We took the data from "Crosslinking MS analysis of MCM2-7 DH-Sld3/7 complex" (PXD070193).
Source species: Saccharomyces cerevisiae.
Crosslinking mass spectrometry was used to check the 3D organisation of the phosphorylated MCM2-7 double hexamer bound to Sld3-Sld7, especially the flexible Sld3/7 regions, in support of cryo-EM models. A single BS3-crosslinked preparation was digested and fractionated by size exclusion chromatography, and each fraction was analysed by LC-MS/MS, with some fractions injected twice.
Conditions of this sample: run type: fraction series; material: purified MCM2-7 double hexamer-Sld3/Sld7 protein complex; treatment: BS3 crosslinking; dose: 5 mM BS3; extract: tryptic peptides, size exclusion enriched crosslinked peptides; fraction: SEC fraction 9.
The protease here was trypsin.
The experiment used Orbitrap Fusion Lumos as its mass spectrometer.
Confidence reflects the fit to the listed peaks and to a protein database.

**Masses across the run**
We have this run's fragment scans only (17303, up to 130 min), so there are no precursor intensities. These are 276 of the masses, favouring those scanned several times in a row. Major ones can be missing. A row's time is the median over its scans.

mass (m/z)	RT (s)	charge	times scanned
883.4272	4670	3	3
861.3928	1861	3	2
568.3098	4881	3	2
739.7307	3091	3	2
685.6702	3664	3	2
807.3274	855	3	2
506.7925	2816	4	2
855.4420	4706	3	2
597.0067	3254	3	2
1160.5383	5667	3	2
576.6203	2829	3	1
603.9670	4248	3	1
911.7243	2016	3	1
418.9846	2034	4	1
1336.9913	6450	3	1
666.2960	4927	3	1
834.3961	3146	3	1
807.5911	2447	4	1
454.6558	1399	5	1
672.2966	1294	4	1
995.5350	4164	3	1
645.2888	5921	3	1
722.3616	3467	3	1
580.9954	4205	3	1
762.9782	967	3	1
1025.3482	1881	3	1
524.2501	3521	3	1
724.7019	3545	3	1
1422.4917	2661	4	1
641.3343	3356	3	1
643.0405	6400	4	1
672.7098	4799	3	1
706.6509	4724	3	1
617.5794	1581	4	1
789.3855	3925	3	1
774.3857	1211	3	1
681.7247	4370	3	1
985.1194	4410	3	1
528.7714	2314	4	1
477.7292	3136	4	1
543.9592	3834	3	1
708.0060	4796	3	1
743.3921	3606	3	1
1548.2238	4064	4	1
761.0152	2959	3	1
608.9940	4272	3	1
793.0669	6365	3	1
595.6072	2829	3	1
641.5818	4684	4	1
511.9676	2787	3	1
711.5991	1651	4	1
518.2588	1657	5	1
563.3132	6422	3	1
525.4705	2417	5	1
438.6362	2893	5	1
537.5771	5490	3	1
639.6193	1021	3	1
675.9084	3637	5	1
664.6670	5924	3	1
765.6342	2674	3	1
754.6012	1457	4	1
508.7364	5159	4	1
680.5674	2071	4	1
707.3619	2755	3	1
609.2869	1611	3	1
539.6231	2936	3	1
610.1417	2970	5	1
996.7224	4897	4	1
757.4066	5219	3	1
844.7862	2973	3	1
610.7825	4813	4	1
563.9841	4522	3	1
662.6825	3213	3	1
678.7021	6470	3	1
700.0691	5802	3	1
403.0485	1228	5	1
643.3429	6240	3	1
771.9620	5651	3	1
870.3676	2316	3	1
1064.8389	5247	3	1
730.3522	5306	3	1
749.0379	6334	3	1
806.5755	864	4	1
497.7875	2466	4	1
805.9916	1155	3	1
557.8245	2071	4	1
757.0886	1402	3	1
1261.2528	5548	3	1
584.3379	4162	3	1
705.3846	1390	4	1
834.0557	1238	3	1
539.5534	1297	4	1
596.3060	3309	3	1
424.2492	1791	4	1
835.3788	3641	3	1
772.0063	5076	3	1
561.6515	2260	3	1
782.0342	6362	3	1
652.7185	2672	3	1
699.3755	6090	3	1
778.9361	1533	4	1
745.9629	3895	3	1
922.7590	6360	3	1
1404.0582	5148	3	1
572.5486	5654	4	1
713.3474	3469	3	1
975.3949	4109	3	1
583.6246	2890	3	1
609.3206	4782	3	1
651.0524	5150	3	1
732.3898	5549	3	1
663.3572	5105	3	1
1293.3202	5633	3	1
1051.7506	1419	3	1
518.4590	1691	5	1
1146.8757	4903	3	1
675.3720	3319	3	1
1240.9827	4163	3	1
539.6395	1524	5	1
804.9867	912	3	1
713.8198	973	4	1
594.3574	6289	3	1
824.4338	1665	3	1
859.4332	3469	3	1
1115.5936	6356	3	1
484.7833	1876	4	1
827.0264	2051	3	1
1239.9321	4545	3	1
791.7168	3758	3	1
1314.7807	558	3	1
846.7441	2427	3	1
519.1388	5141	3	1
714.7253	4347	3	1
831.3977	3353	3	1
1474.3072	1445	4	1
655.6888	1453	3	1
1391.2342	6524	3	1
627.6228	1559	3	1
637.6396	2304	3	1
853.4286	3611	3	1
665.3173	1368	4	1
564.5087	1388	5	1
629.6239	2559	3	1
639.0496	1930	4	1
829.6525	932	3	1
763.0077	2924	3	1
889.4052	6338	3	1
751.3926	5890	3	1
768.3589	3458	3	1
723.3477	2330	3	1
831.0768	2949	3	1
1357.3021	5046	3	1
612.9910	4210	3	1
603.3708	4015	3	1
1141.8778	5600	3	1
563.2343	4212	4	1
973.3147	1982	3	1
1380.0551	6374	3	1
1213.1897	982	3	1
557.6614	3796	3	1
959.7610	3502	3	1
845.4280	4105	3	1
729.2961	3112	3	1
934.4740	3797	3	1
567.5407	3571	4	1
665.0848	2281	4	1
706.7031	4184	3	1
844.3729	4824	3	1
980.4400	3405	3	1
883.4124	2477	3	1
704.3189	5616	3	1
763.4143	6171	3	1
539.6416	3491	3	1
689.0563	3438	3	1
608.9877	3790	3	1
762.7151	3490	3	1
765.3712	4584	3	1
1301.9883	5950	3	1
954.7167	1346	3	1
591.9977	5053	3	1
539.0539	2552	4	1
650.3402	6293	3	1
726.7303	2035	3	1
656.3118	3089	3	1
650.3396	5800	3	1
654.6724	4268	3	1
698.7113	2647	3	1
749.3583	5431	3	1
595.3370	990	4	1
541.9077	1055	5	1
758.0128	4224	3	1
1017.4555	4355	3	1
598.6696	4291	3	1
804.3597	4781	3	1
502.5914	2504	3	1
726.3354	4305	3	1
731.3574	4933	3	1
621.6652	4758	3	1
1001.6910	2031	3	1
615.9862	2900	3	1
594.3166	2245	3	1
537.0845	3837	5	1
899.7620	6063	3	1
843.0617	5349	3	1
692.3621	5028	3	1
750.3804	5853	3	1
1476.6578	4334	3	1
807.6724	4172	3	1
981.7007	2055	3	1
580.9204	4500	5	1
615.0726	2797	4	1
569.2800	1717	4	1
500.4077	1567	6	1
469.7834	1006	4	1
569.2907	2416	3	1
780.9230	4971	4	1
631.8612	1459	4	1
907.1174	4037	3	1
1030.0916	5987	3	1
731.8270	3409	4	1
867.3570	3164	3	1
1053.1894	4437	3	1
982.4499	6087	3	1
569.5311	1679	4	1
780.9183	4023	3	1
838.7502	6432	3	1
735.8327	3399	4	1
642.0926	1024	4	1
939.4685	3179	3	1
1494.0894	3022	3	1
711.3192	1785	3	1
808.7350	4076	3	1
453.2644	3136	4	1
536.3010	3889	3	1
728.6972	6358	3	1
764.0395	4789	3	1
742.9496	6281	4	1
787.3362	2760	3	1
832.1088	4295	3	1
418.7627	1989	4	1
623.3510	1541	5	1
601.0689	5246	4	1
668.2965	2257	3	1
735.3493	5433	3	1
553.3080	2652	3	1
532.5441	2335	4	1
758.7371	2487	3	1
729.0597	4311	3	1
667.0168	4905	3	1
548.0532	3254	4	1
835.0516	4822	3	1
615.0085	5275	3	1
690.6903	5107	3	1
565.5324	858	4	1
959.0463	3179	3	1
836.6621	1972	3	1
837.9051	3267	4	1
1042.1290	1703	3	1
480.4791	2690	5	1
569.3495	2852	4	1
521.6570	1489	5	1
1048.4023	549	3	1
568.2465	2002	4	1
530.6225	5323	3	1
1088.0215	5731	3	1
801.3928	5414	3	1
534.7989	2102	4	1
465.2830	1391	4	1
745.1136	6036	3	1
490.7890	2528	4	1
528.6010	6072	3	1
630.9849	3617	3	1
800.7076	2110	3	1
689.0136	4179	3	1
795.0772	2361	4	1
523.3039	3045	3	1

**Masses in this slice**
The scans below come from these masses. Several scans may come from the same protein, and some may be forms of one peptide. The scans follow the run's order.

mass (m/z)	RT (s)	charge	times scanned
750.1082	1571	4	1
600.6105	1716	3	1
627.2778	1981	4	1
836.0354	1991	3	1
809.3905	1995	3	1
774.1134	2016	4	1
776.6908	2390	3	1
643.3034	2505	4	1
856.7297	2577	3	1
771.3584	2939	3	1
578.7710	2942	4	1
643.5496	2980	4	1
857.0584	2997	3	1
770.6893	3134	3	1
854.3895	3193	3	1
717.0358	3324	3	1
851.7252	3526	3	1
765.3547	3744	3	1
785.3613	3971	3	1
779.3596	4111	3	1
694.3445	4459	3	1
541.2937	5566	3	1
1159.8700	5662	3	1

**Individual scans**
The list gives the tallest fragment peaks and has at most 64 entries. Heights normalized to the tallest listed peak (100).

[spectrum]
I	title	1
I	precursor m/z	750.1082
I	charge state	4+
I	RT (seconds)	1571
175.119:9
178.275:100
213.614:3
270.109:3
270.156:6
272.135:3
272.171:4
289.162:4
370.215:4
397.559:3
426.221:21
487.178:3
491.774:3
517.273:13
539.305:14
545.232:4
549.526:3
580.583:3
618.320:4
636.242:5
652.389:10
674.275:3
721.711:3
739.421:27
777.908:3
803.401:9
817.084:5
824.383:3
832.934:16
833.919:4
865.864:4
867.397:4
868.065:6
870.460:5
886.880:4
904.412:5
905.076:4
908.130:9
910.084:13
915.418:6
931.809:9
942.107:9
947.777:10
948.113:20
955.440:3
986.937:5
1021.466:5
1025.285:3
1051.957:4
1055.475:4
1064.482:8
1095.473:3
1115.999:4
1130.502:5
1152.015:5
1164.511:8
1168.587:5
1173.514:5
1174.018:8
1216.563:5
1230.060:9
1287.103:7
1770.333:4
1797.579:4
Labelled peaks: 175.119 y1 | 289.162 y2 | 426.221 y3 | 213.614 y3^2 | 539.305 y4 | 270.156 y4^2 | 652.389 y5 | 739.421 y6 | 370.215 y6^2 | 870.460 y7 | 1168.587 y10 | 824.383 y21^3 | 867.397 y22^3 | 910.084 y23^3 | 947.777 y24^3 | 915.418 b16^2 | 1064.482 b19^2 | 1173.514 b21^2 | 1230.060 b22^2 | 272.135 y2-17 | 955.440 b17-17^2 | 1055.475 b19-18^2 | 1164.511 b21-18^2 | 948.113 y24^3+i | 1174.018 b21^2+i
Proposed peptide: GVIQEP[Oxidation]ARCERIDCNEPNSMSLIHNR [0.90]

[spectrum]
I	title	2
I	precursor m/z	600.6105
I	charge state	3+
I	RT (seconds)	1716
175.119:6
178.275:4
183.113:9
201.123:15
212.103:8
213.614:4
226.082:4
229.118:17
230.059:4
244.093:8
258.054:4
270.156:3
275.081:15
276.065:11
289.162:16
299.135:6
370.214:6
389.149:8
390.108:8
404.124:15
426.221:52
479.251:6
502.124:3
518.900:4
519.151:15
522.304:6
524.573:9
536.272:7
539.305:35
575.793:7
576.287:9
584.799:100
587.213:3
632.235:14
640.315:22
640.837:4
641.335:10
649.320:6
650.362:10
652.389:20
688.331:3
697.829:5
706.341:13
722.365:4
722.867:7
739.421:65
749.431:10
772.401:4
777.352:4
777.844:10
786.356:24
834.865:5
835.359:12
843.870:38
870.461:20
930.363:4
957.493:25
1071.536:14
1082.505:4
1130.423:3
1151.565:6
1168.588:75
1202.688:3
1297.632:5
Against scan 1, the neutral mass is about 1197.59 Da lighter. Shared peaks include that scan's y3^2, y4, y4^2, y5, y6, y6^2, y7 and y10.
Labelled peaks: 175.119 y1 | 289.162 y2 | 426.221 y3 | 213.614 y3^2 | 539.305 y4 | 270.156 y4^2 | 652.389 y5 | 739.421 y6 | 370.214 y6^2 | 870.461 y7 | 957.493 y8 | 479.251 y8^2 | 1071.536 y9 | 536.272 y9^2 | 1168.588 y10 | 584.799 y10^2 | 1297.632 y11 | 649.320 y11^2 | 706.341 y12^2 | 786.356 y13^2 | 524.573 y13^3 | 843.870 y14^2 | 229.118 b2 | 389.149 b3 | 632.235 b5 | 930.363 b8 | 1151.565 y10-17 | 575.793 y10-18^2 | 576.287 y10-17^2 | 640.315 y11-18^2 | 697.829 y12-17^2 | 777.352 y13-18^2 | 777.844 y13-17^2 | 834.865 y14-18^2 | 835.359 y14-17^2 | 1130.423 b10-18 | 201.123 a2 | 212.103 PN internal | 226.082 NE-18 internal | 244.093 NE internal | 275.081 C[Carbamidomethyl]N internal | 276.065 DC[Carbamidomethyl] internal | 299.135 PNS internal | 390.108 DC[Carbamidomethyl]N internal | 404.124 C[Carbamidomethyl]NE internal | 519.151 DC[Carbamidomethyl]NE internal
Proposed peptide: IDC[Carbamidomethyl]NEPNSMSLIHNR [0.99]

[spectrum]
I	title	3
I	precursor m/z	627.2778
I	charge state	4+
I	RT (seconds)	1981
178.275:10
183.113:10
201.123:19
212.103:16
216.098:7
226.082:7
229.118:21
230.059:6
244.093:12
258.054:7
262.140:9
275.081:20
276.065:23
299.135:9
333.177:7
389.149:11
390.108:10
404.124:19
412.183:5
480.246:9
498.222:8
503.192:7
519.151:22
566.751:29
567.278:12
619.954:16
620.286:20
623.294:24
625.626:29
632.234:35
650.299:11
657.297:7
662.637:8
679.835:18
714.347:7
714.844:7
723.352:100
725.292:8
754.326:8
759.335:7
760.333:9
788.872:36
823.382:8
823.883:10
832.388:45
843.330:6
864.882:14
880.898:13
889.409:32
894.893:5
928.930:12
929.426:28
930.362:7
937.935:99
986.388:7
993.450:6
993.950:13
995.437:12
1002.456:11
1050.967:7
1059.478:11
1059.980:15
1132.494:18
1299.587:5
Relative to scan 2, this peptide measures about 706.27 Da heavier. Shared peaks include scan 2's b2, b3, b5 and b8. Shifted by that mass, divided by the ion's charge: scan 2's y6^2 to 723.352 (y12^2 here), y8^2 to 832.388 (y14^2 here), y9^2 to 889.409 (y15^2 here), y10^2 to 937.935 (y16^2 here), y11^2 to 1002.456 (y17^2 here).
Labelled peaks: 262.140 y2 | 333.177 y3 | 480.246 y4 | 567.278 y5 | 723.352 y12^2 | 788.872 y13^2 | 832.388 y14^2 | 889.409 y15^2 | 937.935 y16^2 | 625.626 y16^3 | 1002.456 y17^2 | 1059.478 y18^2 | 229.118 b2 | 389.149 b3 | 503.192 b4 | 632.234 b5 | 843.330 b7 | 930.362 b8 | 1132.494 y9-18 | 566.751 y9-18^2 | 623.294 y10-18^2 | 679.835 y11-18^2 | 714.347 y12-18^2 | 714.844 y12-17^2 | 823.382 y14-18^2 | 880.898 y15-17^2 | 928.930 y16-18^2 | 929.426 y16-17^2 | 993.450 y17-18^2 | 993.950 y17-17^2 | 1050.967 y18-17^2 | 201.123 a2 | 183.113 S[Dehydrated]L internal | 212.103 PN internal | 216.098 NE-28 internal | 226.082 NE-18 internal | 244.093 NE internal | 275.081 C[Carbamidomethyl]N internal | 276.065 DC[Carbamidomethyl] internal | 299.135 PNS internal | 390.108 DC[Carbamidomethyl]N internal | 404.124 C[Carbamidomethyl]NE internal | 519.151 DC[Carbamidomethyl]NE internal | 823.883 y14-18^2+i | 1059.980 y18^2+i
Proposed peptide: IDC[Carbamidomethyl]NEPNSMS[Dehydrated]LIH[Oxidation]NRC[Carbamidomethyl]SFADK [0.90]

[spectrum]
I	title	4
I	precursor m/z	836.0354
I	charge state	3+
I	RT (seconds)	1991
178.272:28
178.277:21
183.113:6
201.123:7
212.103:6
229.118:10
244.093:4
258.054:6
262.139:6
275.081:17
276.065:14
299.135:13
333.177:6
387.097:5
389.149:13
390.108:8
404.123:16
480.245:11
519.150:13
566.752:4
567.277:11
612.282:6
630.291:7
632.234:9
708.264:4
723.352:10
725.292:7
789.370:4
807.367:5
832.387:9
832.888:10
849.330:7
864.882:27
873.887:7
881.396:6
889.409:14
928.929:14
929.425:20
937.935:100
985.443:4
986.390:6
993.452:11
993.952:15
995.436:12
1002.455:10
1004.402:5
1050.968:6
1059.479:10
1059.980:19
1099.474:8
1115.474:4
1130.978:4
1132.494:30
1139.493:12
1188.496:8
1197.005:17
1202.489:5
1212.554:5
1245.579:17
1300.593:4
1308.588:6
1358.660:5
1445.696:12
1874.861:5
Labelled peaks: 262.139 y2 | 333.177 y3 | 480.245 y4 | 832.387 y14^2 | 889.409 y15^2 | 1874.861 y16 | 937.935 y16^2 | 1002.455 y17^2 | 1059.479 y18^2 | 1139.493 y19^2 | 1197.005 y20^2 | 229.118 b2 | 389.149 b3 | 632.234 b5 | 1099.474 y9-17 | 1212.554 y10-17 | 928.929 y16-18^2 | 929.425 y16-17^2 | 993.452 y17-18^2 | 993.952 y17-17^2 | 1050.968 y18-17^2 | 1130.978 y19-17^2 | 1188.496 y20-17^2 | 201.123 a2 | 212.103 PN internal | 244.093 NE internal | 275.081 C[Carbamidomethyl]N internal | 276.065 DC[Carbamidomethyl] internal | 299.135 PNS internal | 390.108 DC[Carbamidomethyl]N internal | 404.123 C[Carbamidomethyl]NE internal | 519.150 DC[Carbamidomethyl]NE internal | 832.888 y14^2+i | 1059.980 y18^2+i
Proposed peptide: IDC[Carbamidomethyl]NEPNSM[Oxidation]SLIHNRC[Carbamidomethyl]S[Dehydrated]FADK [0.40] or IDC[Carbamidomethyl]NEPNS[Dehydrated]M[Oxidation]SLIHNRC[Carbamidomethyl]SFADK [0.10] or IDC[Carbamidomethyl]NEPNSM[Oxidation]S[Dehydrated]LIHNRC[Carbamidomethyl]SFADK [0.10] or IDC[Carbamidomethyl]NEPNS[Dehydrated]MSLIH[Oxidation]NRC[Carbamidomethyl]SFADK [0.10] or something else [0.30]
The fragments leave the site open.

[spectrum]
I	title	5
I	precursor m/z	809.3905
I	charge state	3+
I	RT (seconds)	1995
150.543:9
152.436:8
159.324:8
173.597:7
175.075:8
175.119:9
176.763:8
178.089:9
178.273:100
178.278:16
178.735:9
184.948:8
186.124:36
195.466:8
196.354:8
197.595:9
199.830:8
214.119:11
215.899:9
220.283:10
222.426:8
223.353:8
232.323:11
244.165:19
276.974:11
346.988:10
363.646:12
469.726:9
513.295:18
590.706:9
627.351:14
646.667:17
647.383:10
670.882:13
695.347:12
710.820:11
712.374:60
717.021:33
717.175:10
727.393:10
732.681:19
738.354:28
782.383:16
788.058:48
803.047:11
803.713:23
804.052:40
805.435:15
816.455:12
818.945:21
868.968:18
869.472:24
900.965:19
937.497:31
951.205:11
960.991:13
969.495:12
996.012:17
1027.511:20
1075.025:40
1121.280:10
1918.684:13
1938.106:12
Labelled peaks: 175.119 y1 | 513.295 y9^2 | 627.351 y11^2 | 900.965 y16^2 | 969.495 y17^2 | 738.354 y19^3 | 214.119 b2 | 868.968 y16-64^2 | 937.497 y17-64^2 | 186.124 a2 | 788.058 precursor-64^3 | 803.713 precursor-17^3 | 804.052 precursor-17^3+i | 869.472 y16-64^2+i
Proposed peptide: NVC[Carbamidomethyl]DHTM[Oxidation]AVEIDRGVIQEPAR [0.90]

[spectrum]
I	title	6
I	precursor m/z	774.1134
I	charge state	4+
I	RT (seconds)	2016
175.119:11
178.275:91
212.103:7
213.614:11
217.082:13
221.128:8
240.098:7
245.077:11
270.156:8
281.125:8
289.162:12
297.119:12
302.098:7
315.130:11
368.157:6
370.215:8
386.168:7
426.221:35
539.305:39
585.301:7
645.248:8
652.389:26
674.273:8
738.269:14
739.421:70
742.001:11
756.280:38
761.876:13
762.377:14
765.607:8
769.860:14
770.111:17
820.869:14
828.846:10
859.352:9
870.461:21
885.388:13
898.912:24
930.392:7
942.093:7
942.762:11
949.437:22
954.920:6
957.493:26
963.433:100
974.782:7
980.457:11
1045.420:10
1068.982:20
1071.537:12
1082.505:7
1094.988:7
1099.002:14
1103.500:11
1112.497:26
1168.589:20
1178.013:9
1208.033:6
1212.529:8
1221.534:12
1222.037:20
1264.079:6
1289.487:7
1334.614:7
Labelled peaks: 175.119 y1 | 289.162 y2 | 426.221 y3 | 213.614 y3^2 | 539.305 y4 | 270.156 y4^2 | 652.389 y5 | 739.421 y6 | 370.215 y6^2 | 870.461 y7 | 957.493 y8 | 1071.537 y9 | 1168.589 y10 | 942.093 y23^3 | 761.876 b13^2 | 898.912 b15^2 | 963.433 b16^2 | 1068.982 b18^2 | 1112.497 b19^2 | 742.001 b19^3 | 1178.013 b20^2 | 1221.534 b21^2 | 1334.614 b23^2 | 954.920 b16-17^2 | 1103.500 b19-18^2 | 1212.529 b21-18^2 | 769.860 precursor-17^4 | 212.103 PN internal | 240.098 QE[Dehydrated] internal | 762.377 b13^2+i | 770.111 precursor-17^4+i | 1222.037 b21^2+i
Proposed peptide: GVIQE[Dehydrated]P[Oxidation]ARC[Carbamidomethyl]ERIDC[Carbamidomethyl]NEPNSMSLIHNR [0.40] or something else [0.60]

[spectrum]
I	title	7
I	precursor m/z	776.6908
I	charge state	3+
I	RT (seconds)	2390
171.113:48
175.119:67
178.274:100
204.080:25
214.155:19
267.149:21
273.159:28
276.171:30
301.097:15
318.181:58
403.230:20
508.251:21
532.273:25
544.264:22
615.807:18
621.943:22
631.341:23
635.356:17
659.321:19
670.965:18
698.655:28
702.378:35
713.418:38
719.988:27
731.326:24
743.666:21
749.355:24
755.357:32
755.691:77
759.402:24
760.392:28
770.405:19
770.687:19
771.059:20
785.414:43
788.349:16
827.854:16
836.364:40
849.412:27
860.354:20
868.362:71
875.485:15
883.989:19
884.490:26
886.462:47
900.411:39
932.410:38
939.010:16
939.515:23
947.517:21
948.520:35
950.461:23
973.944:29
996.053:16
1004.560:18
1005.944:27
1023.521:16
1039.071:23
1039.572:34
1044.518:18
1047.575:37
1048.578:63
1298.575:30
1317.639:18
Labelled peaks: 175.119 y1 | 403.230 y3 | 532.273 y4 | 631.341 y5 | 702.378 y6 | 849.412 y7 | 950.461 y8 | 544.264 y9^2 | 731.326 y12^2 | 788.349 y13^2 | 868.362 y14^2 | 932.410 y15^2 | 1005.944 y16^2 | 670.965 y16^3 | 719.988 y17^3 | 743.666 y18^3 | 171.113 b2 | 318.181 b3 | 785.414 y7-64 | 886.462 y8-64 | 1023.521 y9-64 | 1298.575 y11-64 | 836.364 y14-64^2 | 900.411 y15-64^2 | 973.944 y16-64^2 | 755.357 precursor-64^3 | 770.687 precursor-18^3 | 755.691 precursor-64^3+i
Proposed peptide: VAFFKC[Carbamidomethyl]NVC[Carbamidomethyl]DHTM[Oxidation]AVEIDR [0.99]

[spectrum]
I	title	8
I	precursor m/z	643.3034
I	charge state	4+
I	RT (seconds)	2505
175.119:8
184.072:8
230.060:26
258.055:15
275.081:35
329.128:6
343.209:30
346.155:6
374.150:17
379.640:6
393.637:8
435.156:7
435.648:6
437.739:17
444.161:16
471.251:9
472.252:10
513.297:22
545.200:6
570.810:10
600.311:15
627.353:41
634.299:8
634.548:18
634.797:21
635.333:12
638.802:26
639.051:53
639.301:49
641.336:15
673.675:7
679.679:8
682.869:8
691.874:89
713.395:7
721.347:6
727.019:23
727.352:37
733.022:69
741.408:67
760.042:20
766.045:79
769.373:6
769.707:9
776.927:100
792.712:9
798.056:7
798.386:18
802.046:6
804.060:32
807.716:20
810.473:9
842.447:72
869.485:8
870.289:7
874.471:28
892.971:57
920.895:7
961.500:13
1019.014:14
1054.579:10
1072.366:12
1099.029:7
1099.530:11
Against scan 5, this peptide measures about 144.03 Da heavier. Shared peaks include scan 5's y1, y9^2 and y11^2.
Labelled peaks: 175.119 y1 | 343.209 y3 | 472.252 y4 | 600.311 y5 | 713.395 y6 | 869.485 y8 | 513.297 y9^2 | 570.810 y10^2 | 627.353 y11^2 | 691.874 y12^2 | 741.408 y13^2 | 776.927 y14^2 | 842.447 y15^2 | 892.971 y16^2 | 961.500 y17^2 | 641.336 y17^3 | 1019.014 y18^2 | 679.679 y18^3 | 1099.029 y19^2 | 733.022 y19^3 | 766.045 y20^3 | 804.060 y21^3 | 275.081 b2 | 374.150 b3 | 393.637 b6^2 | 444.161 b7^2 | 545.200 b9^2 | 682.869 y12-18^2 | 258.055 b2-17 | 870.289 b7-17 | 435.156 b7-18^2 | 435.648 b7-17^2 | 1072.366 b9-17 | 920.895 b16-17^2 | 346.155 a3 | 638.802 precursor-18^4 | 639.051 precursor-17^4 | 639.301 precursor-17^4+i | 1099.530 y19^2+i
Proposed peptide: C[Carbamidomethyl]NVC[Carbamidomethyl]DHTMAVEIDRGVIQEPAR [0.99]

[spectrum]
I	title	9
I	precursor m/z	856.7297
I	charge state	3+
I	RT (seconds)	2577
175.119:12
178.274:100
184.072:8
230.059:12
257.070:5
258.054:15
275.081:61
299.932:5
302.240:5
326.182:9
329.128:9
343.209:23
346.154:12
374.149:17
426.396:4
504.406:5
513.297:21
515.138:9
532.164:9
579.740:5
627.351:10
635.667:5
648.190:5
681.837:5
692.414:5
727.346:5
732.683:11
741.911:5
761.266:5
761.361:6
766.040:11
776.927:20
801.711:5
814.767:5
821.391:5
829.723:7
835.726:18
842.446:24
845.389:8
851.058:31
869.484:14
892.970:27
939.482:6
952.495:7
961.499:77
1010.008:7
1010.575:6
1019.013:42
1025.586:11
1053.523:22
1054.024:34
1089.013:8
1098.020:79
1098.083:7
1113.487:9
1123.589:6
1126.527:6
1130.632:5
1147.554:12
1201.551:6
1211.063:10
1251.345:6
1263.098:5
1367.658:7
Labelled peaks: 175.119 y1 | 343.209 y3 | 869.484 y8 | 1025.586 y9 | 513.297 y9^2 | 627.351 y11^2 | 776.927 y14^2 | 842.446 y15^2 | 892.970 y16^2 | 1098.020 y19^2 | 1147.554 y20^2 | 275.081 b2 | 374.149 b3 | 1113.487 b19^2 | 326.182 y3-17 | 1123.589 y10-17 | 1089.013 y19-18^2 | 257.070 b2-18 | 258.054 b2-17 | 346.154 a3 | 851.058 precursor-17^3
Proposed peptide: C[Carbamidomethyl]NVC[Carbamidomethyl]D[Dehydrated]H[Oxidation]TMAVEIDRGVIQEPAR [0.40] or something else [0.60]

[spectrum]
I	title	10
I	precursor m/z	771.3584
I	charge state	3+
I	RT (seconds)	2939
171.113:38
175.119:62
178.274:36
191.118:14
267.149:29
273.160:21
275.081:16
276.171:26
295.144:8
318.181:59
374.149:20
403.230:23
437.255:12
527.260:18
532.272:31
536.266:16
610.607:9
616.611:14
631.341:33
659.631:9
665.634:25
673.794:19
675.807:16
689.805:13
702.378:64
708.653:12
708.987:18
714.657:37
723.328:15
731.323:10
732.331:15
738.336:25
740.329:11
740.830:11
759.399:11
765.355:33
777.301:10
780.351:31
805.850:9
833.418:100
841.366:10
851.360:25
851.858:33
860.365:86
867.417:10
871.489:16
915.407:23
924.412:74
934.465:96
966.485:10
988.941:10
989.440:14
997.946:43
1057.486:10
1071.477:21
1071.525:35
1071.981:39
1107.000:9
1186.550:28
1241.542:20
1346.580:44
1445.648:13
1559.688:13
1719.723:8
Compared with scan 7, this peptide measures about 16.00 Da lighter. The peaks in common include that scan's b2, b3, y1, y3, y4, y5 and y6. Moved by the same mass, divided by the ion's charge: that scan's y7 to 833.418, y8 to 934.465, y9^2 to 536.266, y12^2 to 723.328, y13^2 to 780.351.
Labelled peaks: 175.119 y1 | 403.230 y3 | 532.272 y4 | 631.341 y5 | 702.378 y6 | 833.418 y7 | 934.465 y8 | 1071.525 y9 | 536.266 y9^2 | 1186.550 y10 | 1346.580 y11 | 673.794 y11^2 | 1445.648 y12 | 723.328 y12^2 | 1559.688 y13 | 780.351 y13^2 | 1719.723 y14 | 860.365 y14^2 | 924.412 y15^2 | 997.946 y16^2 | 665.634 y16^3 | 1071.477 y17^2 | 714.657 y17^3 | 1107.000 y18^2 | 738.336 y18^3 | 171.113 b2 | 318.181 b3 | 867.417 b7 | 966.485 b8 | 1241.542 b10 | 689.805 b11^2 | 740.329 b12^2 | 805.850 b13^2 | 841.366 b14^2 | 527.260 y9-18^2 | 851.360 y14-18^2 | 851.858 y14-17^2 | 915.407 y15-18^2 | 988.941 y16-18^2 | 989.440 y16-17^2 | 731.323 b12-18^2 | 765.355 precursor-18^3 | 267.149 FF-28 internal | 275.081 C[Carbamidomethyl]N internal | 276.171 FK internal | 295.144 FF internal | 374.149 C[Carbamidomethyl]NV internal | 740.830 b12^2+i | 1071.981 y17^2+i
Proposed peptide: VAFFKC[Carbamidomethyl]NVC[Carbamidomethyl]DHTMAVEIDR [0.99]

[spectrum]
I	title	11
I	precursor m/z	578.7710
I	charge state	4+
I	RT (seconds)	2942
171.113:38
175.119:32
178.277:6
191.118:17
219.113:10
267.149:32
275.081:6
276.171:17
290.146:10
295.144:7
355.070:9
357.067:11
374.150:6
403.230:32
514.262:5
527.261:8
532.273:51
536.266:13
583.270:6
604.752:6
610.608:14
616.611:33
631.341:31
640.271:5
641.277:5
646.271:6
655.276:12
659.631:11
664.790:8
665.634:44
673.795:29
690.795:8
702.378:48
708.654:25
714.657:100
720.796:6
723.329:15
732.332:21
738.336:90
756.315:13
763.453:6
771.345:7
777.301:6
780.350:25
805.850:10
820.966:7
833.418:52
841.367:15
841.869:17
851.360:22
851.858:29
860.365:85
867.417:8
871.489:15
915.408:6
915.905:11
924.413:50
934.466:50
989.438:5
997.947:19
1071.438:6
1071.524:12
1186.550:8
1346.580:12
The same neutral mass as scan 10, in a different charge state and at about the same time. Shared peaks include scan 10's y12^2, y13^2, y14^2, y15^2, y16^2, y16^3, y17^3 and y18^3.
Labelled peaks: 175.119 y1 | 290.146 y2 | 403.230 y3 | 532.273 y4 | 631.341 y5 | 702.378 y6 | 833.418 y7 | 934.466 y8 | 1071.524 y9 | 536.266 y9^2 | 1186.550 y10 | 1346.580 y11 | 673.795 y11^2 | 723.329 y12^2 | 780.350 y13^2 | 860.365 y14^2 | 924.413 y15^2 | 616.611 y15^3 | 997.947 y16^2 | 665.634 y16^3 | 714.657 y17^3 | 738.336 y18^3 | 171.113 b2 | 867.417 b7 | 805.850 b13^2 | 841.367 b14^2 | 514.262 y4-18 | 527.261 y9-18^2 | 664.790 y11-18^2 | 771.345 y13-18^2 | 851.360 y14-18^2 | 851.858 y14-17^2 | 915.408 y15-18^2 | 915.905 y15-17^2 | 989.438 y16-17^2 | 191.118 AF-28 internal | 219.113 AF internal | 267.149 FF-28 internal | 275.081 C[Carbamidomethyl]N internal | 276.171 FK internal | 295.144 FF internal | 374.150 C[Carbamidomethyl]NV internal | 583.270 FFKC[Carbamidomethyl] internal | 841.869 b14^2+i
Proposed peptide: VAFFKC[Carbamidomethyl]NVC[Carbamidomethyl]DHTMAVEIDR [0.99]

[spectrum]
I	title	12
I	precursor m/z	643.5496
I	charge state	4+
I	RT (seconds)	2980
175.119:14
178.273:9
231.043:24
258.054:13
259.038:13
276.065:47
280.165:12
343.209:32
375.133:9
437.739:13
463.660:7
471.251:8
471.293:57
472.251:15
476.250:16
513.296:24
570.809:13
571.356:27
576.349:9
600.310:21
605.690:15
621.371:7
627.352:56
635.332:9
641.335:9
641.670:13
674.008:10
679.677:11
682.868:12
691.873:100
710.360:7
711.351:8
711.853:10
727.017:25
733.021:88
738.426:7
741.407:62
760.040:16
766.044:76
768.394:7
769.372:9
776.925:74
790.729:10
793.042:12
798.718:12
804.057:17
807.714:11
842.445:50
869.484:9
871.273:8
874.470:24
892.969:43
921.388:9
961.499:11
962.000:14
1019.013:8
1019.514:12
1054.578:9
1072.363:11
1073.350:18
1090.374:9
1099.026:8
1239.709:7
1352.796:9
Compared with scan 8, the neutral mass is about 0.98 Da heavier. The peaks in common include scan 8's y16^2, y17^2, y17^3, y18^2, y18^3, y19^2, y19^3 and y20^3. Moved by the same mass: that scan's b2 to 276.065, b3 to 375.133.
Labelled peaks: 175.119 y1 | 343.209 y3 | 472.251 y4 | 600.310 y5 | 869.484 y8 | 513.296 y9^2 | 570.809 y10^2 | 627.352 y11^2 | 691.873 y12^2 | 741.407 y13^2 | 776.925 y14^2 | 842.445 y15^2 | 892.969 y16^2 | 961.499 y17^2 | 641.335 y17^3 | 1019.013 y18^2 | 679.677 y18^3 | 1099.026 y19^2 | 733.021 y19^3 | 766.044 y20^3 | 276.065 b2 | 375.133 b3 | 1090.374 b9 | 682.868 y12-18^2 | 258.054 b2-18 | 259.038 b2-17 | 871.273 b7-17 | 1072.363 b9-18 | 1073.350 b9-17 | 921.388 b16-17^2 | 641.670 y17^3+i | 962.000 y17^2+i | 1019.514 y18^2+i
Proposed peptide: C[Carbamidomethyl]N[Deamidated]VC[Carbamidomethyl]DHTMAVEIDRGVIQEPAR [0.99]

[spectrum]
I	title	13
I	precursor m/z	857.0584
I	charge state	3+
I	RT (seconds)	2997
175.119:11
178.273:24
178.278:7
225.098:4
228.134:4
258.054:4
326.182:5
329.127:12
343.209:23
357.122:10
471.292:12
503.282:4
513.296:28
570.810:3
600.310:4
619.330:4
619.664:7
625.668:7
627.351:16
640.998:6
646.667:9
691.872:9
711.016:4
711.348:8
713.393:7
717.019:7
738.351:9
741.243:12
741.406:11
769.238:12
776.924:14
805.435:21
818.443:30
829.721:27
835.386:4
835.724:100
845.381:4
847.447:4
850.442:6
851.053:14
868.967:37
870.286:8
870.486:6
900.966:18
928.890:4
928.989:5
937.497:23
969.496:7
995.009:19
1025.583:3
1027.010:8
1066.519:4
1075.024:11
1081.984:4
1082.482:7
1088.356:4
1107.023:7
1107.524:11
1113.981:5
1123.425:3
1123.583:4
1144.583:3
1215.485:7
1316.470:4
Against scan 8, this peptide measures about 1.03 Da lighter. Recurring here: scan 8's y5, y6, y9^2, y10^2, y11^2, y12^2, y13^2 and y14^2.
Labelled peaks: 175.119 y1 | 343.209 y3 | 600.310 y5 | 713.393 y6 | 1025.583 y9 | 513.296 y9^2 | 570.810 y10^2 | 627.351 y11^2 | 691.872 y12^2 | 741.406 y13^2 | 776.924 y14^2 | 850.442 y15^2 | 900.966 y16^2 | 969.496 y17^2 | 1027.010 y18^2 | 1107.023 y19^2 | 738.351 y19^3 | 258.054 b2 | 357.122 b3 | 769.238 b6 | 870.286 b7 | 1088.356 b9 | 1316.470 b11 | 928.890 b16^2 | 1113.981 b19^2 | 326.182 y3-17 | 1123.583 y10-17 | 818.443 y15-64^2 | 868.967 y16-64^2 | 937.497 y17-64^2 | 995.009 y18-64^2 | 1075.024 y19-64^2 | 1123.425 b10-64 | 329.127 a3 | 741.243 a6 | 835.724 precursor-64^3 | 851.053 precursor-18^3 | 1107.524 y19^2+i
Proposed peptide: C[Carbamidomethyl]N[Ammonia-loss]VC[Carbamidomethyl]DHTM[Oxidation]AVEIDRGVIQEPAR [0.75] or something else [0.25]

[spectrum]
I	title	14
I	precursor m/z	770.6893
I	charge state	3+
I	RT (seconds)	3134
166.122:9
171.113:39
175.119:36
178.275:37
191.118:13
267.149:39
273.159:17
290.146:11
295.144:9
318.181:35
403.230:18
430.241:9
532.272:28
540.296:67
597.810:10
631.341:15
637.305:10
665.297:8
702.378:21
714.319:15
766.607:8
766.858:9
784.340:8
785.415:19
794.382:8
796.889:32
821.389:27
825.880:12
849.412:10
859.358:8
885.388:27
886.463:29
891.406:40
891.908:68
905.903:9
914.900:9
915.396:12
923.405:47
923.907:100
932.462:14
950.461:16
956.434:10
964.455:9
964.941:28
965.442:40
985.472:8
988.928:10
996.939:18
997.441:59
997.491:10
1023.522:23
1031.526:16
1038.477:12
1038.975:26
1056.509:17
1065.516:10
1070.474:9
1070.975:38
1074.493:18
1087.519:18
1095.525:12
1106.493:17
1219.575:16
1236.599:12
Against scan 7, this peptide measures about 18.00 Da lighter. Recurring here: scan 7's b3, y1, y3, y4, y5, y6, y7 and y8. Moved by the same mass, divided by the ion's charge: scan 7's y14^2 to 859.358, y15^2 to 923.405, y16^2 to 996.939.
Labelled peaks: 175.119 y1 | 290.146 y2 | 403.230 y3 | 532.272 y4 | 631.341 y5 | 702.378 y6 | 849.412 y7 | 950.461 y8 | 1087.519 y9 | 859.358 y14^2 | 923.405 y15^2 | 996.939 y16^2 | 1070.474 y17^2 | 171.113 b2 | 318.181 b3 | 785.415 y7-64 | 886.463 y8-64 | 1023.522 y9-64 | 891.406 y15-64^2 | 914.900 y15-17^2 | 964.941 y16-64^2 | 1038.477 y17-64^2 | 891.908 y15-64^2+i | 915.396 y15-17^2+i | 923.907 y15^2+i | 965.442 y16-64^2+i | 1038.975 y17-64^2+i
Proposed peptide: VAFFKC[Carbamidomethyl]NVC[Carbamidomethyl]D[Dehydrated]HTM[Oxidation]AVEIDR [0.85] or something else [0.15]

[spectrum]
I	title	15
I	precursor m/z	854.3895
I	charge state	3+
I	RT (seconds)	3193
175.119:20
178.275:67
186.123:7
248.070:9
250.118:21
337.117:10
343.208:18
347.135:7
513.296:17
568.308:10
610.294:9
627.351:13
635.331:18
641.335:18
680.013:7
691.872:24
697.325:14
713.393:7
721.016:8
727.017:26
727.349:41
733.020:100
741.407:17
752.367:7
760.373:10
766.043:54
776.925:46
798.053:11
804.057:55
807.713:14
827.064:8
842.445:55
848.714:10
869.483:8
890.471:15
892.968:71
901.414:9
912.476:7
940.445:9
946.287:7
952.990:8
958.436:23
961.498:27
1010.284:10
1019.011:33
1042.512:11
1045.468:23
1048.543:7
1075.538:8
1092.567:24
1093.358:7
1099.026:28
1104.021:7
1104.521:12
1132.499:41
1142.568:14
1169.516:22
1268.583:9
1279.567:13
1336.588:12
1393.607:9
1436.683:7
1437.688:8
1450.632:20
Against scan 8, this peptide measures about 9.04 Da lighter. Shared peaks include that scan's y15^2, y16^2, y17^2, y18^2, y19^2, y19^3, y20^3 and y21^3.
Labelled peaks: 175.119 y1 | 343.208 y3 | 713.393 y6 | 869.483 y8 | 513.296 y9^2 | 627.351 y11^2 | 691.872 y12^2 | 741.407 y13^2 | 776.925 y14^2 | 842.445 y15^2 | 892.968 y16^2 | 961.498 y17^2 | 1019.011 y18^2 | 1099.026 y19^2 | 733.020 y19^3 | 766.043 y20^3 | 804.057 y21^3 | 952.990 y17-17^2 | 337.117 a3 | 848.714 precursor-17^3
Proposed peptide: C[Trioxidation]NVC[Carbamidomethyl]DHTMAVEIDRGVIQEPAR [0.85] or something else [0.15]

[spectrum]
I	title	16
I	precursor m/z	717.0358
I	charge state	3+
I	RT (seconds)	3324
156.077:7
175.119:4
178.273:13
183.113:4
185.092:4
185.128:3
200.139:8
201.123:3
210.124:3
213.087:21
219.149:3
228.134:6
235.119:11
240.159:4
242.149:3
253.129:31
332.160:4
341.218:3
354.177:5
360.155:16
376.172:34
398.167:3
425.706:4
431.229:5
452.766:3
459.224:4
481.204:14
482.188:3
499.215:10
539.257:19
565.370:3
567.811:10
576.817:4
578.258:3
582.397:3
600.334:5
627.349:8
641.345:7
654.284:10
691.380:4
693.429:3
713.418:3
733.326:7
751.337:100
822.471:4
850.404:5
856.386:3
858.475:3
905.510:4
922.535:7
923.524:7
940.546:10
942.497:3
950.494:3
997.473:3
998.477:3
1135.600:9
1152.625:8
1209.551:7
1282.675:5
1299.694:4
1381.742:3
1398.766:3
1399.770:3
Labelled peaks: 156.077 y1 | 253.129 y2 | 354.177 y3 | 539.257 y5 | 654.284 y6 | 751.337 y7 | 376.172 y7^2 | 850.404 y8 | 425.706 y8^2 | 997.473 y9 | 1209.551 y11 | 228.134 b2 | 341.218 b3 | 582.397 b5 | 940.546 b8 | 1152.625 b10 | 576.817 b10^2 | 1299.694 b11 | 1398.766 b12 | 235.119 y2-18 | 733.326 y7-18 | 210.124 b2-18 | 565.370 b5-17 | 693.429 b6-17 | 822.471 b7-17 | 922.535 b8-18 | 923.524 b8-17 | 1135.600 b10-17 | 567.811 b10-18^2 | 1282.675 b11-17 | 641.345 b11-18^2 | 1381.742 b12-17 | 200.139 a2 | 185.092 PD-28 internal | 213.087 PD internal | 242.149 LQ internal | 360.155 PDF internal | 398.167 PDGQ internal | 459.224 PDFV internal | 499.215 PDGQT internal | 998.477 y9+i | 1399.770 b12+i
Proposed peptide: QVIKLQETPDFVPDGQTPH [0.99]

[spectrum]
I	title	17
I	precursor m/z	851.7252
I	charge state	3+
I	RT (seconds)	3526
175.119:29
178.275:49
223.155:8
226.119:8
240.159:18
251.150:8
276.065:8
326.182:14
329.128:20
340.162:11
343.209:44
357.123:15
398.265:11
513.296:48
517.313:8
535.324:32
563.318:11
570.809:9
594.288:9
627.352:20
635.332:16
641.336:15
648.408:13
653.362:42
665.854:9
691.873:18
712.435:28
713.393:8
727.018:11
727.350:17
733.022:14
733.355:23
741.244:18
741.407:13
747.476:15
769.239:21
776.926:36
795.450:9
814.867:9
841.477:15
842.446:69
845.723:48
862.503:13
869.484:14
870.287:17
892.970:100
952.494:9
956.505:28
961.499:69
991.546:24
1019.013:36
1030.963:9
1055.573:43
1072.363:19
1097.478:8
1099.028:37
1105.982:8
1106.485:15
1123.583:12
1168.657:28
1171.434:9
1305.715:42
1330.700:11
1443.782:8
Against scan 8, this peptide measures about 17.03 Da lighter. Shared peaks include that scan's y13^2, y14^2, y15^2, y16^2, y17^2, y18^2, y19^2 and y19^3. Moved by the same mass: that scan's b3 to 357.123.
Labelled peaks: 175.119 y1 | 343.209 y3 | 713.393 y6 | 869.484 y8 | 513.296 y9^2 | 570.809 y10^2 | 627.352 y11^2 | 691.873 y12^2 | 741.407 y13^2 | 776.926 y14^2 | 842.446 y15^2 | 892.970 y16^2 | 961.499 y17^2 | 1019.013 y18^2 | 1099.028 y19^2 | 733.022 y19^3 | 357.123 b3 | 769.239 b6 | 870.287 b7 | 1072.363 b9 | 1171.434 b10 | 1105.982 b19^2 | 326.182 y3-17 | 1123.583 y10-17 | 952.494 y17-18^2 | 1097.478 b19-17^2 | 329.128 a3 | 741.244 a6 | 845.723 precursor-18^3 | 276.065 C[Carbamidomethyl]D internal | 733.355 y19^3+i | 1106.485 b19^2+i
Proposed peptide: C[Carbamidomethyl]N[Ammonia-loss]VC[Carbamidomethyl]DHTMAVEIDRGVIQEPAR [0.75] or something else [0.25]

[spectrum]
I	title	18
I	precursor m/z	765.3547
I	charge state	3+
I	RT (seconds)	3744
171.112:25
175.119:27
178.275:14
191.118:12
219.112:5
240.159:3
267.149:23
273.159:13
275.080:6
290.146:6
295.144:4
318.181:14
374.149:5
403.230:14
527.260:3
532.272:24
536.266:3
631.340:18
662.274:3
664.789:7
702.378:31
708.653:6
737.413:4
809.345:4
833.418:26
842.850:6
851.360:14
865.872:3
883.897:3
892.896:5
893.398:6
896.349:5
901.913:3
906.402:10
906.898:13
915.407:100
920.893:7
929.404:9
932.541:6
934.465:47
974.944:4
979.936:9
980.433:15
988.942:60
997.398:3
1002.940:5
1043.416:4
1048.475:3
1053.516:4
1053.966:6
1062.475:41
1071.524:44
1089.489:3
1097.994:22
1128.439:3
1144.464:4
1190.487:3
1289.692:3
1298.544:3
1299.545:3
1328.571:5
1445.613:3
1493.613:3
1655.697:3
Against scan 14, the neutral mass is about 16.00 Da lighter. Shared peaks include that scan's b2, b3, y1, y2, y3, y4, y5 and y6. Shifted by that mass, divided by the ion's charge: scan 14's y7 to 833.418, y8 to 934.465, y9 to 1071.524, y14^2 to 851.360, y15^2 to 915.407.
Labelled peaks: 175.119 y1 | 290.146 y2 | 403.230 y3 | 532.272 y4 | 631.340 y5 | 702.378 y6 | 833.418 y7 | 934.465 y8 | 1071.524 y9 | 536.266 y9^2 | 1328.571 y11 | 664.789 y11^2 | 851.360 y14^2 | 915.407 y15^2 | 988.942 y16^2 | 1062.475 y17^2 | 708.653 y17^3 | 1097.994 y18^2 | 171.112 b2 | 318.181 b3 | 1053.516 y9-18 | 527.260 y9-18^2 | 842.850 y14-17^2 | 906.402 y15-18^2 | 906.898 y15-17^2 | 979.936 y16-18^2 | 980.433 y16-17^2 | 1053.966 y17-17^2 | 1089.489 y18-17^2 | 191.118 AF-28 internal | 219.112 AF internal | 267.149 FF-28 internal | 275.080 C[Carbamidomethyl]N internal | 295.144 FF internal | 374.149 C[Carbamidomethyl]NV internal
Proposed peptide: VAFFKC[Carbamidomethyl]NVC[Carbamidomethyl]D[Dehydrated]HTMAVEIDR [0.90]

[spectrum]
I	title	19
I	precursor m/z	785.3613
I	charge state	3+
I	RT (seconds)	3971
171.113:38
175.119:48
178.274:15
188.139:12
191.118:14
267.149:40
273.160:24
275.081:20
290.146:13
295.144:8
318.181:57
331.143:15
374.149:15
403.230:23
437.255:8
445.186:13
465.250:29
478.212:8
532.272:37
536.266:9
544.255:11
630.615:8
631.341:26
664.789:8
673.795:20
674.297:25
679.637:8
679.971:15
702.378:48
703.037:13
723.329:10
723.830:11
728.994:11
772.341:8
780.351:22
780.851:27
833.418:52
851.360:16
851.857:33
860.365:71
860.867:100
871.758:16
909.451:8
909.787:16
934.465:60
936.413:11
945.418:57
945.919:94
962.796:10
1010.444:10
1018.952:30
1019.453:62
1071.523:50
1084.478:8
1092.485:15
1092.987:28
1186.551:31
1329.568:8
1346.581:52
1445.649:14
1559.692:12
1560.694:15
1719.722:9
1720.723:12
Relative to scan 11, the neutral mass is about 42.01 Da heavier. The peaks in common include scan 11's y9, y9^2, y10, y11, y11^2, y12^2, y13^2 and y14^2. Moved by the same mass, divided by the ion's charge: that scan's y15^2 to 945.418, y16^2 to 1018.952, y16^3 to 679.637.
Labelled peaks: 175.119 y1 | 290.146 y2 | 403.230 y3 | 532.272 y4 | 631.341 y5 | 702.378 y6 | 833.418 y7 | 934.465 y8 | 1071.523 y9 | 536.266 y9^2 | 1186.551 y10 | 1346.581 y11 | 673.795 y11^2 | 1445.649 y12 | 723.329 y12^2 | 1559.692 y13 | 780.351 y13^2 | 1719.722 y14 | 860.365 y14^2 | 945.418 y15^2 | 1018.952 y16^2 | 679.637 y16^3 | 1092.485 y17^2 | 171.113 b2 | 318.181 b3 | 465.250 b4 | 664.789 y11-18^2 | 851.360 y14-18^2 | 851.857 y14-17^2 | 936.413 y15-18^2 | 1010.444 y16-17^2 | 437.255 a4 | 267.149 FF-28 internal | 275.081 C[Carbamidomethyl]N internal | 295.144 FF internal | 331.143 K[Acetyl]C[Carbamidomethyl] internal | 374.149 C[Carbamidomethyl]NV internal | 445.186 K[Acetyl]C[Carbamidomethyl]N internal | 478.212 FK[Acetyl]C[Carbamidomethyl] internal | 544.255 K[Acetyl]C[Carbamidomethyl]NV internal | 674.297 y11^2+i | 679.971 y16^3+i | 723.830 y12^2+i | 780.851 y13^2+i | 860.867 y14^2+i | 945.919 y15^2+i | 1019.453 y16^2+i | 1092.987 y17^2+i | 1560.694 y13+i | 1720.723 y14+i
Proposed peptide: VAFFK[Acetyl]C[Carbamidomethyl]NVC[Carbamidomethyl]DHTMAVEIDR [0.90]

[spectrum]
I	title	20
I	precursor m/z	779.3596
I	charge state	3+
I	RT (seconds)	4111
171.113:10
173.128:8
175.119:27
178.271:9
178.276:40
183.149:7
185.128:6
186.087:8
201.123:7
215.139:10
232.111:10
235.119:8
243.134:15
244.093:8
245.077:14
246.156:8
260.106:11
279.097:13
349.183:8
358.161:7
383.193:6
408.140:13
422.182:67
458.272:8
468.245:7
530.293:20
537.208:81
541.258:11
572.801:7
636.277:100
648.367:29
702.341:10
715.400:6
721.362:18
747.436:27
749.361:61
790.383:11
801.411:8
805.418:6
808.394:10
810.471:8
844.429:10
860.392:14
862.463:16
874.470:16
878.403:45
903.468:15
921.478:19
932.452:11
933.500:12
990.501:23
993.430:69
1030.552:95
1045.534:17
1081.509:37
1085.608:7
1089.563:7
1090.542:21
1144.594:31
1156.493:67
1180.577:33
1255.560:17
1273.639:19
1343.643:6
Labelled peaks: 175.119 y1 | 422.182 y3 | 537.208 y4 | 636.277 y5 | 749.361 y6 | 878.403 y7 | 993.430 y8 | 1156.493 y9 | 1255.560 y10 | 186.087 b2 | 721.362 b7 | 808.394 b8 | 921.478 b9 | 1081.509 b10 | 541.258 b10^2 | 1180.577 b11 | 1343.643 b12 | 860.392 y7-18 | 790.383 b8-18 | 903.468 b9-18 | 173.128 SI-28 internal | 201.123 SI internal | 215.139 EL-28 internal | 232.111 C[Carbamidomethyl]V-28 internal | 235.119 PH internal | 243.134 EL internal | 245.077 DE internal | 260.106 C[Carbamidomethyl]V internal | 279.097 YD internal | 358.161 DEL internal | 408.140 YDE internal
Proposed peptide: GQTPHSISLC[Carbamidomethyl]VYDELVDSC[Carbamidomethyl]R [0.99]

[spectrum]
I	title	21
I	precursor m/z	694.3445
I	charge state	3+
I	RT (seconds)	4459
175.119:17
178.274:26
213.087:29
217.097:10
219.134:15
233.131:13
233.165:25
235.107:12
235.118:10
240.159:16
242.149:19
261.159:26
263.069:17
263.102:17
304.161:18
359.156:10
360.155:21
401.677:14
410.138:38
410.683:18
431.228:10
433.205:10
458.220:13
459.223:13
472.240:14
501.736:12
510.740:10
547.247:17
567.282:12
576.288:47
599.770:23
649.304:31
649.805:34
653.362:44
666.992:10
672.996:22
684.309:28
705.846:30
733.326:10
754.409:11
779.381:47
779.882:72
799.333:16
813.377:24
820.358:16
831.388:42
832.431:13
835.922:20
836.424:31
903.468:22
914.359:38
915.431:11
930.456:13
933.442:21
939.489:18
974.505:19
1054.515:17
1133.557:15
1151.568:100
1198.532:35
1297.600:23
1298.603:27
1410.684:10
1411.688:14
Labelled peaks: 219.134 y2 | 653.362 y6 | 754.409 y7 | 939.489 y9 | 1054.515 y10 | 1151.568 y11 | 576.288 y11^2 | 242.149 b2 | 472.240 b4 | 831.388 b7 | 930.456 b8 | 1133.557 y11-18 | 567.282 y11-18^2 | 813.377 b7-18 | 359.156 QET internal | 360.155 PDF internal | 459.223 PDFV internal
Proposed peptide: LQETPDFVPDGQTPHSISL [0.99]

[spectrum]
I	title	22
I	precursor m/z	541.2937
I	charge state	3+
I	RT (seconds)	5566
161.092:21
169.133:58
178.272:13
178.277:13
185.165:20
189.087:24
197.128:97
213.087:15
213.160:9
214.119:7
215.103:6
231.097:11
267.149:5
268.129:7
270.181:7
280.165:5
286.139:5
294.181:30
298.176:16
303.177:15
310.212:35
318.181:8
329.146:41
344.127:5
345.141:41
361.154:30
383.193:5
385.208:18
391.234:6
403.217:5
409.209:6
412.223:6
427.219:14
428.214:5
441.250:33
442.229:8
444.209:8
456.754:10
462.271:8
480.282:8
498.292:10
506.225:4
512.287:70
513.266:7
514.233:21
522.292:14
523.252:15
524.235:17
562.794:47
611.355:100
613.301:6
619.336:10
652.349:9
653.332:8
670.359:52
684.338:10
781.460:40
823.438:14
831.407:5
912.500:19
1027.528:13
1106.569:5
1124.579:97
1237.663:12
Labelled peaks: 294.181 y2 | 441.250 y3 | 512.287 y4 | 611.355 y5 | 781.460 y6 | 391.234 y6^2 | 912.500 y7 | 456.754 y7^2 | 1027.528 y8 | 1124.579 y9 | 562.794 y9^2 | 1237.663 y10 | 619.336 y10^2 | 189.087 b2 | 286.139 b3 | 385.208 b4 | 498.292 b5 | 1106.569 y9-18 | 268.129 b3-18 | 480.282 b5-18 | 161.092 a2 | 169.133 PV-28 internal | 185.165 VI-28 internal | 197.128 PV internal | 213.087 PD internal | 213.160 VI internal | 270.181 K[Acetyl]V internal | 280.165 TPV-18 internal | 298.176 TPV internal | 310.212 PVI internal | 318.181 VAF internal | 344.127 PDM internal | 514.233 PDMK[Acetyl] internal | 522.292 PVIPD internal | 613.301 PDMK[Acetyl]V internal | 653.332 PVIPDM internal | 684.338 PDMK[Acetyl]VA internal
Proposed peptide: STPVIPDMK[Acetyl]VAFFK [0.90]

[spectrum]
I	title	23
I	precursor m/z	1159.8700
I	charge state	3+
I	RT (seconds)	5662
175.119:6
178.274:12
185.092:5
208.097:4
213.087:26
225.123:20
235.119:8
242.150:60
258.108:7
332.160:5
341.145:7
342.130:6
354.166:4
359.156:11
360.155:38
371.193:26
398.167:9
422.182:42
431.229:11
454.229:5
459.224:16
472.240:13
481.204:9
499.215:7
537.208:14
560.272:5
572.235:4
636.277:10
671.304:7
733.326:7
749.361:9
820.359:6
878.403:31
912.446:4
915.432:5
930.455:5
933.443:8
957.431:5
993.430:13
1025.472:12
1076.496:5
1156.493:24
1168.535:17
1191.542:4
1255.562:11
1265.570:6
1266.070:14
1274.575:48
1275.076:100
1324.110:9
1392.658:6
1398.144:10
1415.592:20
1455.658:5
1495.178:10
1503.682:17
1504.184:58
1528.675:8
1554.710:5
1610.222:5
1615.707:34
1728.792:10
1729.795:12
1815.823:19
Relative to scan 20, the neutral mass is about 1141.53 Da heavier. Recurring here: that scan's y3, y4, y5, y6, y7, y8, y9 and y10.
Labelled peaks: 175.119 y1 | 422.182 y3 | 537.208 y4 | 636.277 y5 | 749.361 y6 | 878.403 y7 | 993.430 y8 | 1156.493 y9 | 1255.562 y10 | 1415.592 y11 | 1528.675 y12 | 1615.707 y13 | 1728.792 y14 | 1815.823 y15 | 1025.472 y17^2 | 1168.535 y20^2 | 1274.575 y22^2 | 1324.110 y23^2 | 1503.682 y26^2 | 242.150 b2 | 371.193 b3 | 472.240 b4 | 930.455 b8 | 1265.570 y22-18^2 | 1266.070 y22-17^2 | 1495.178 y26-17^2 | 1610.222 y28-17^2 | 225.123 b2-17 | 354.166 b3-17 | 454.229 b4-18 | 912.446 b8-18 | 185.092 PD-28 internal | 213.087 PD internal | 235.119 PH internal | 258.108 QE internal | 341.145 QET-18 internal | 359.156 QET internal | 360.155 PDF internal | 398.167 PDGQ internal | 459.224 PDFV internal | 499.215 PDGQT internal | 671.304 PDFVPD internal | 1275.076 y22^2+i | 1504.184 y26^2+i | 1729.795 y14+i
Proposed peptide: LQETPDFVPDGQTPHSISLC[Carbamidomethyl]VYDELVDSC[Carbamidomethyl]R [0.99]

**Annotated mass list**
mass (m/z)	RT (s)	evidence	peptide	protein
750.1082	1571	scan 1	GVIQEP[Oxidation]ARCERIDCNEPNSMSLIHNR	MCM4
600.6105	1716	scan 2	IDC[Carbamidomethyl]NEPNSMSLIHNR	MCM4
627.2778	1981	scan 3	IDC[Carbamidomethyl]NEPNSMS[Dehydrated]LIH[Oxidation]NRC[Carbamidomethyl]SFADK	MCM4
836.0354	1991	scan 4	IDC[Carbamidomethyl]NEPNSM[Oxidation]SLIHNRC[Carbamidomethyl]S[Dehydrated]FADK (only a guess)	MCM4, if the peptide is right
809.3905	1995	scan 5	NVC[Carbamidomethyl]DHTM[Oxidation]AVEIDRGVIQEPAR	MCM4
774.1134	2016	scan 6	GVIQE[Dehydrated]P[Oxidation]ARC[Carbamidomethyl]ERIDC[Carbamidomethyl]NEPNSMSLIHNR (only a guess)	MCM4, if the peptide is right
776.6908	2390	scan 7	VAFFKC[Carbamidomethyl]NVC[Carbamidomethyl]DHTM[Oxidation]AVEIDR	MCM4
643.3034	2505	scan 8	C[Carbamidomethyl]NVC[Carbamidomethyl]DHTMAVEIDRGVIQEPAR	MCM4
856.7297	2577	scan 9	C[Carbamidomethyl]NVC[Carbamidomethyl]D[Dehydrated]H[Oxidation]TMAVEIDRGVIQEPAR (only a guess)	MCM4, if the peptide is right
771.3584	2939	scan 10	VAFFKC[Carbamidomethyl]NVC[Carbamidomethyl]DHTMAVEIDR	MCM4
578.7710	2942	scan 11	VAFFKC[Carbamidomethyl]NVC[Carbamidomethyl]DHTMAVEIDR	MCM4
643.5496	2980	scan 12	C[Carbamidomethyl]N[Deamidated]VC[Carbamidomethyl]DHTMAVEIDRGVIQEPAR	MCM4
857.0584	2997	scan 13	C[Carbamidomethyl]N[Ammonia-loss]VC[Carbamidomethyl]DHTM[Oxidation]AVEIDRGVIQEPAR (uncertain)	MCM4, if the peptide is right
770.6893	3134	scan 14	VAFFKC[Carbamidomethyl]NVC[Carbamidomethyl]D[Dehydrated]HTM[Oxidation]AVEIDR	MCM4
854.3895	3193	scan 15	C[Trioxidation]NVC[Carbamidomethyl]DHTMAVEIDRGVIQEPAR	MCM4
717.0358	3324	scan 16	QVIKLQETPDFVPDGQTPH	MCM4
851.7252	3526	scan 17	C[Carbamidomethyl]N[Ammonia-loss]VC[Carbamidomethyl]DHTMAVEIDRGVIQEPAR (uncertain)	MCM4, if the peptide is right
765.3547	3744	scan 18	VAFFKC[Carbamidomethyl]NVC[Carbamidomethyl]D[Dehydrated]HTMAVEIDR	MCM4
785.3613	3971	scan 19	VAFFK[Acetyl]C[Carbamidomethyl]NVC[Carbamidomethyl]DHTMAVEIDR	MCM4
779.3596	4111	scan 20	GQTPHSISLC[Carbamidomethyl]VYDELVDSC[Carbamidomethyl]R	MCM4
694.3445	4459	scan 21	LQETPDFVPDGQTPHSISL	MCM4
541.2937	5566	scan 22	STPVIPDMK[Acetyl]VAFFK	MCM4
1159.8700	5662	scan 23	LQETPDFVPDGQTPHSISLC[Carbamidomethyl]VYDELVDSC[Carbamidomethyl]R	MCM4

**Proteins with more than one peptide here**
- Scans 1, 2, 3, 5, 7, 8, 10, 11, 12, 14, 15, 16, 18, 19, 20, 21, 22 and 23: 11 peptides of DNA replication licensing factor MCM4 (MCM4, P30665). These scans cover residues 335-428 of its 933 residues. Scans 4, 6, 9, 13 and 17 may belong here too.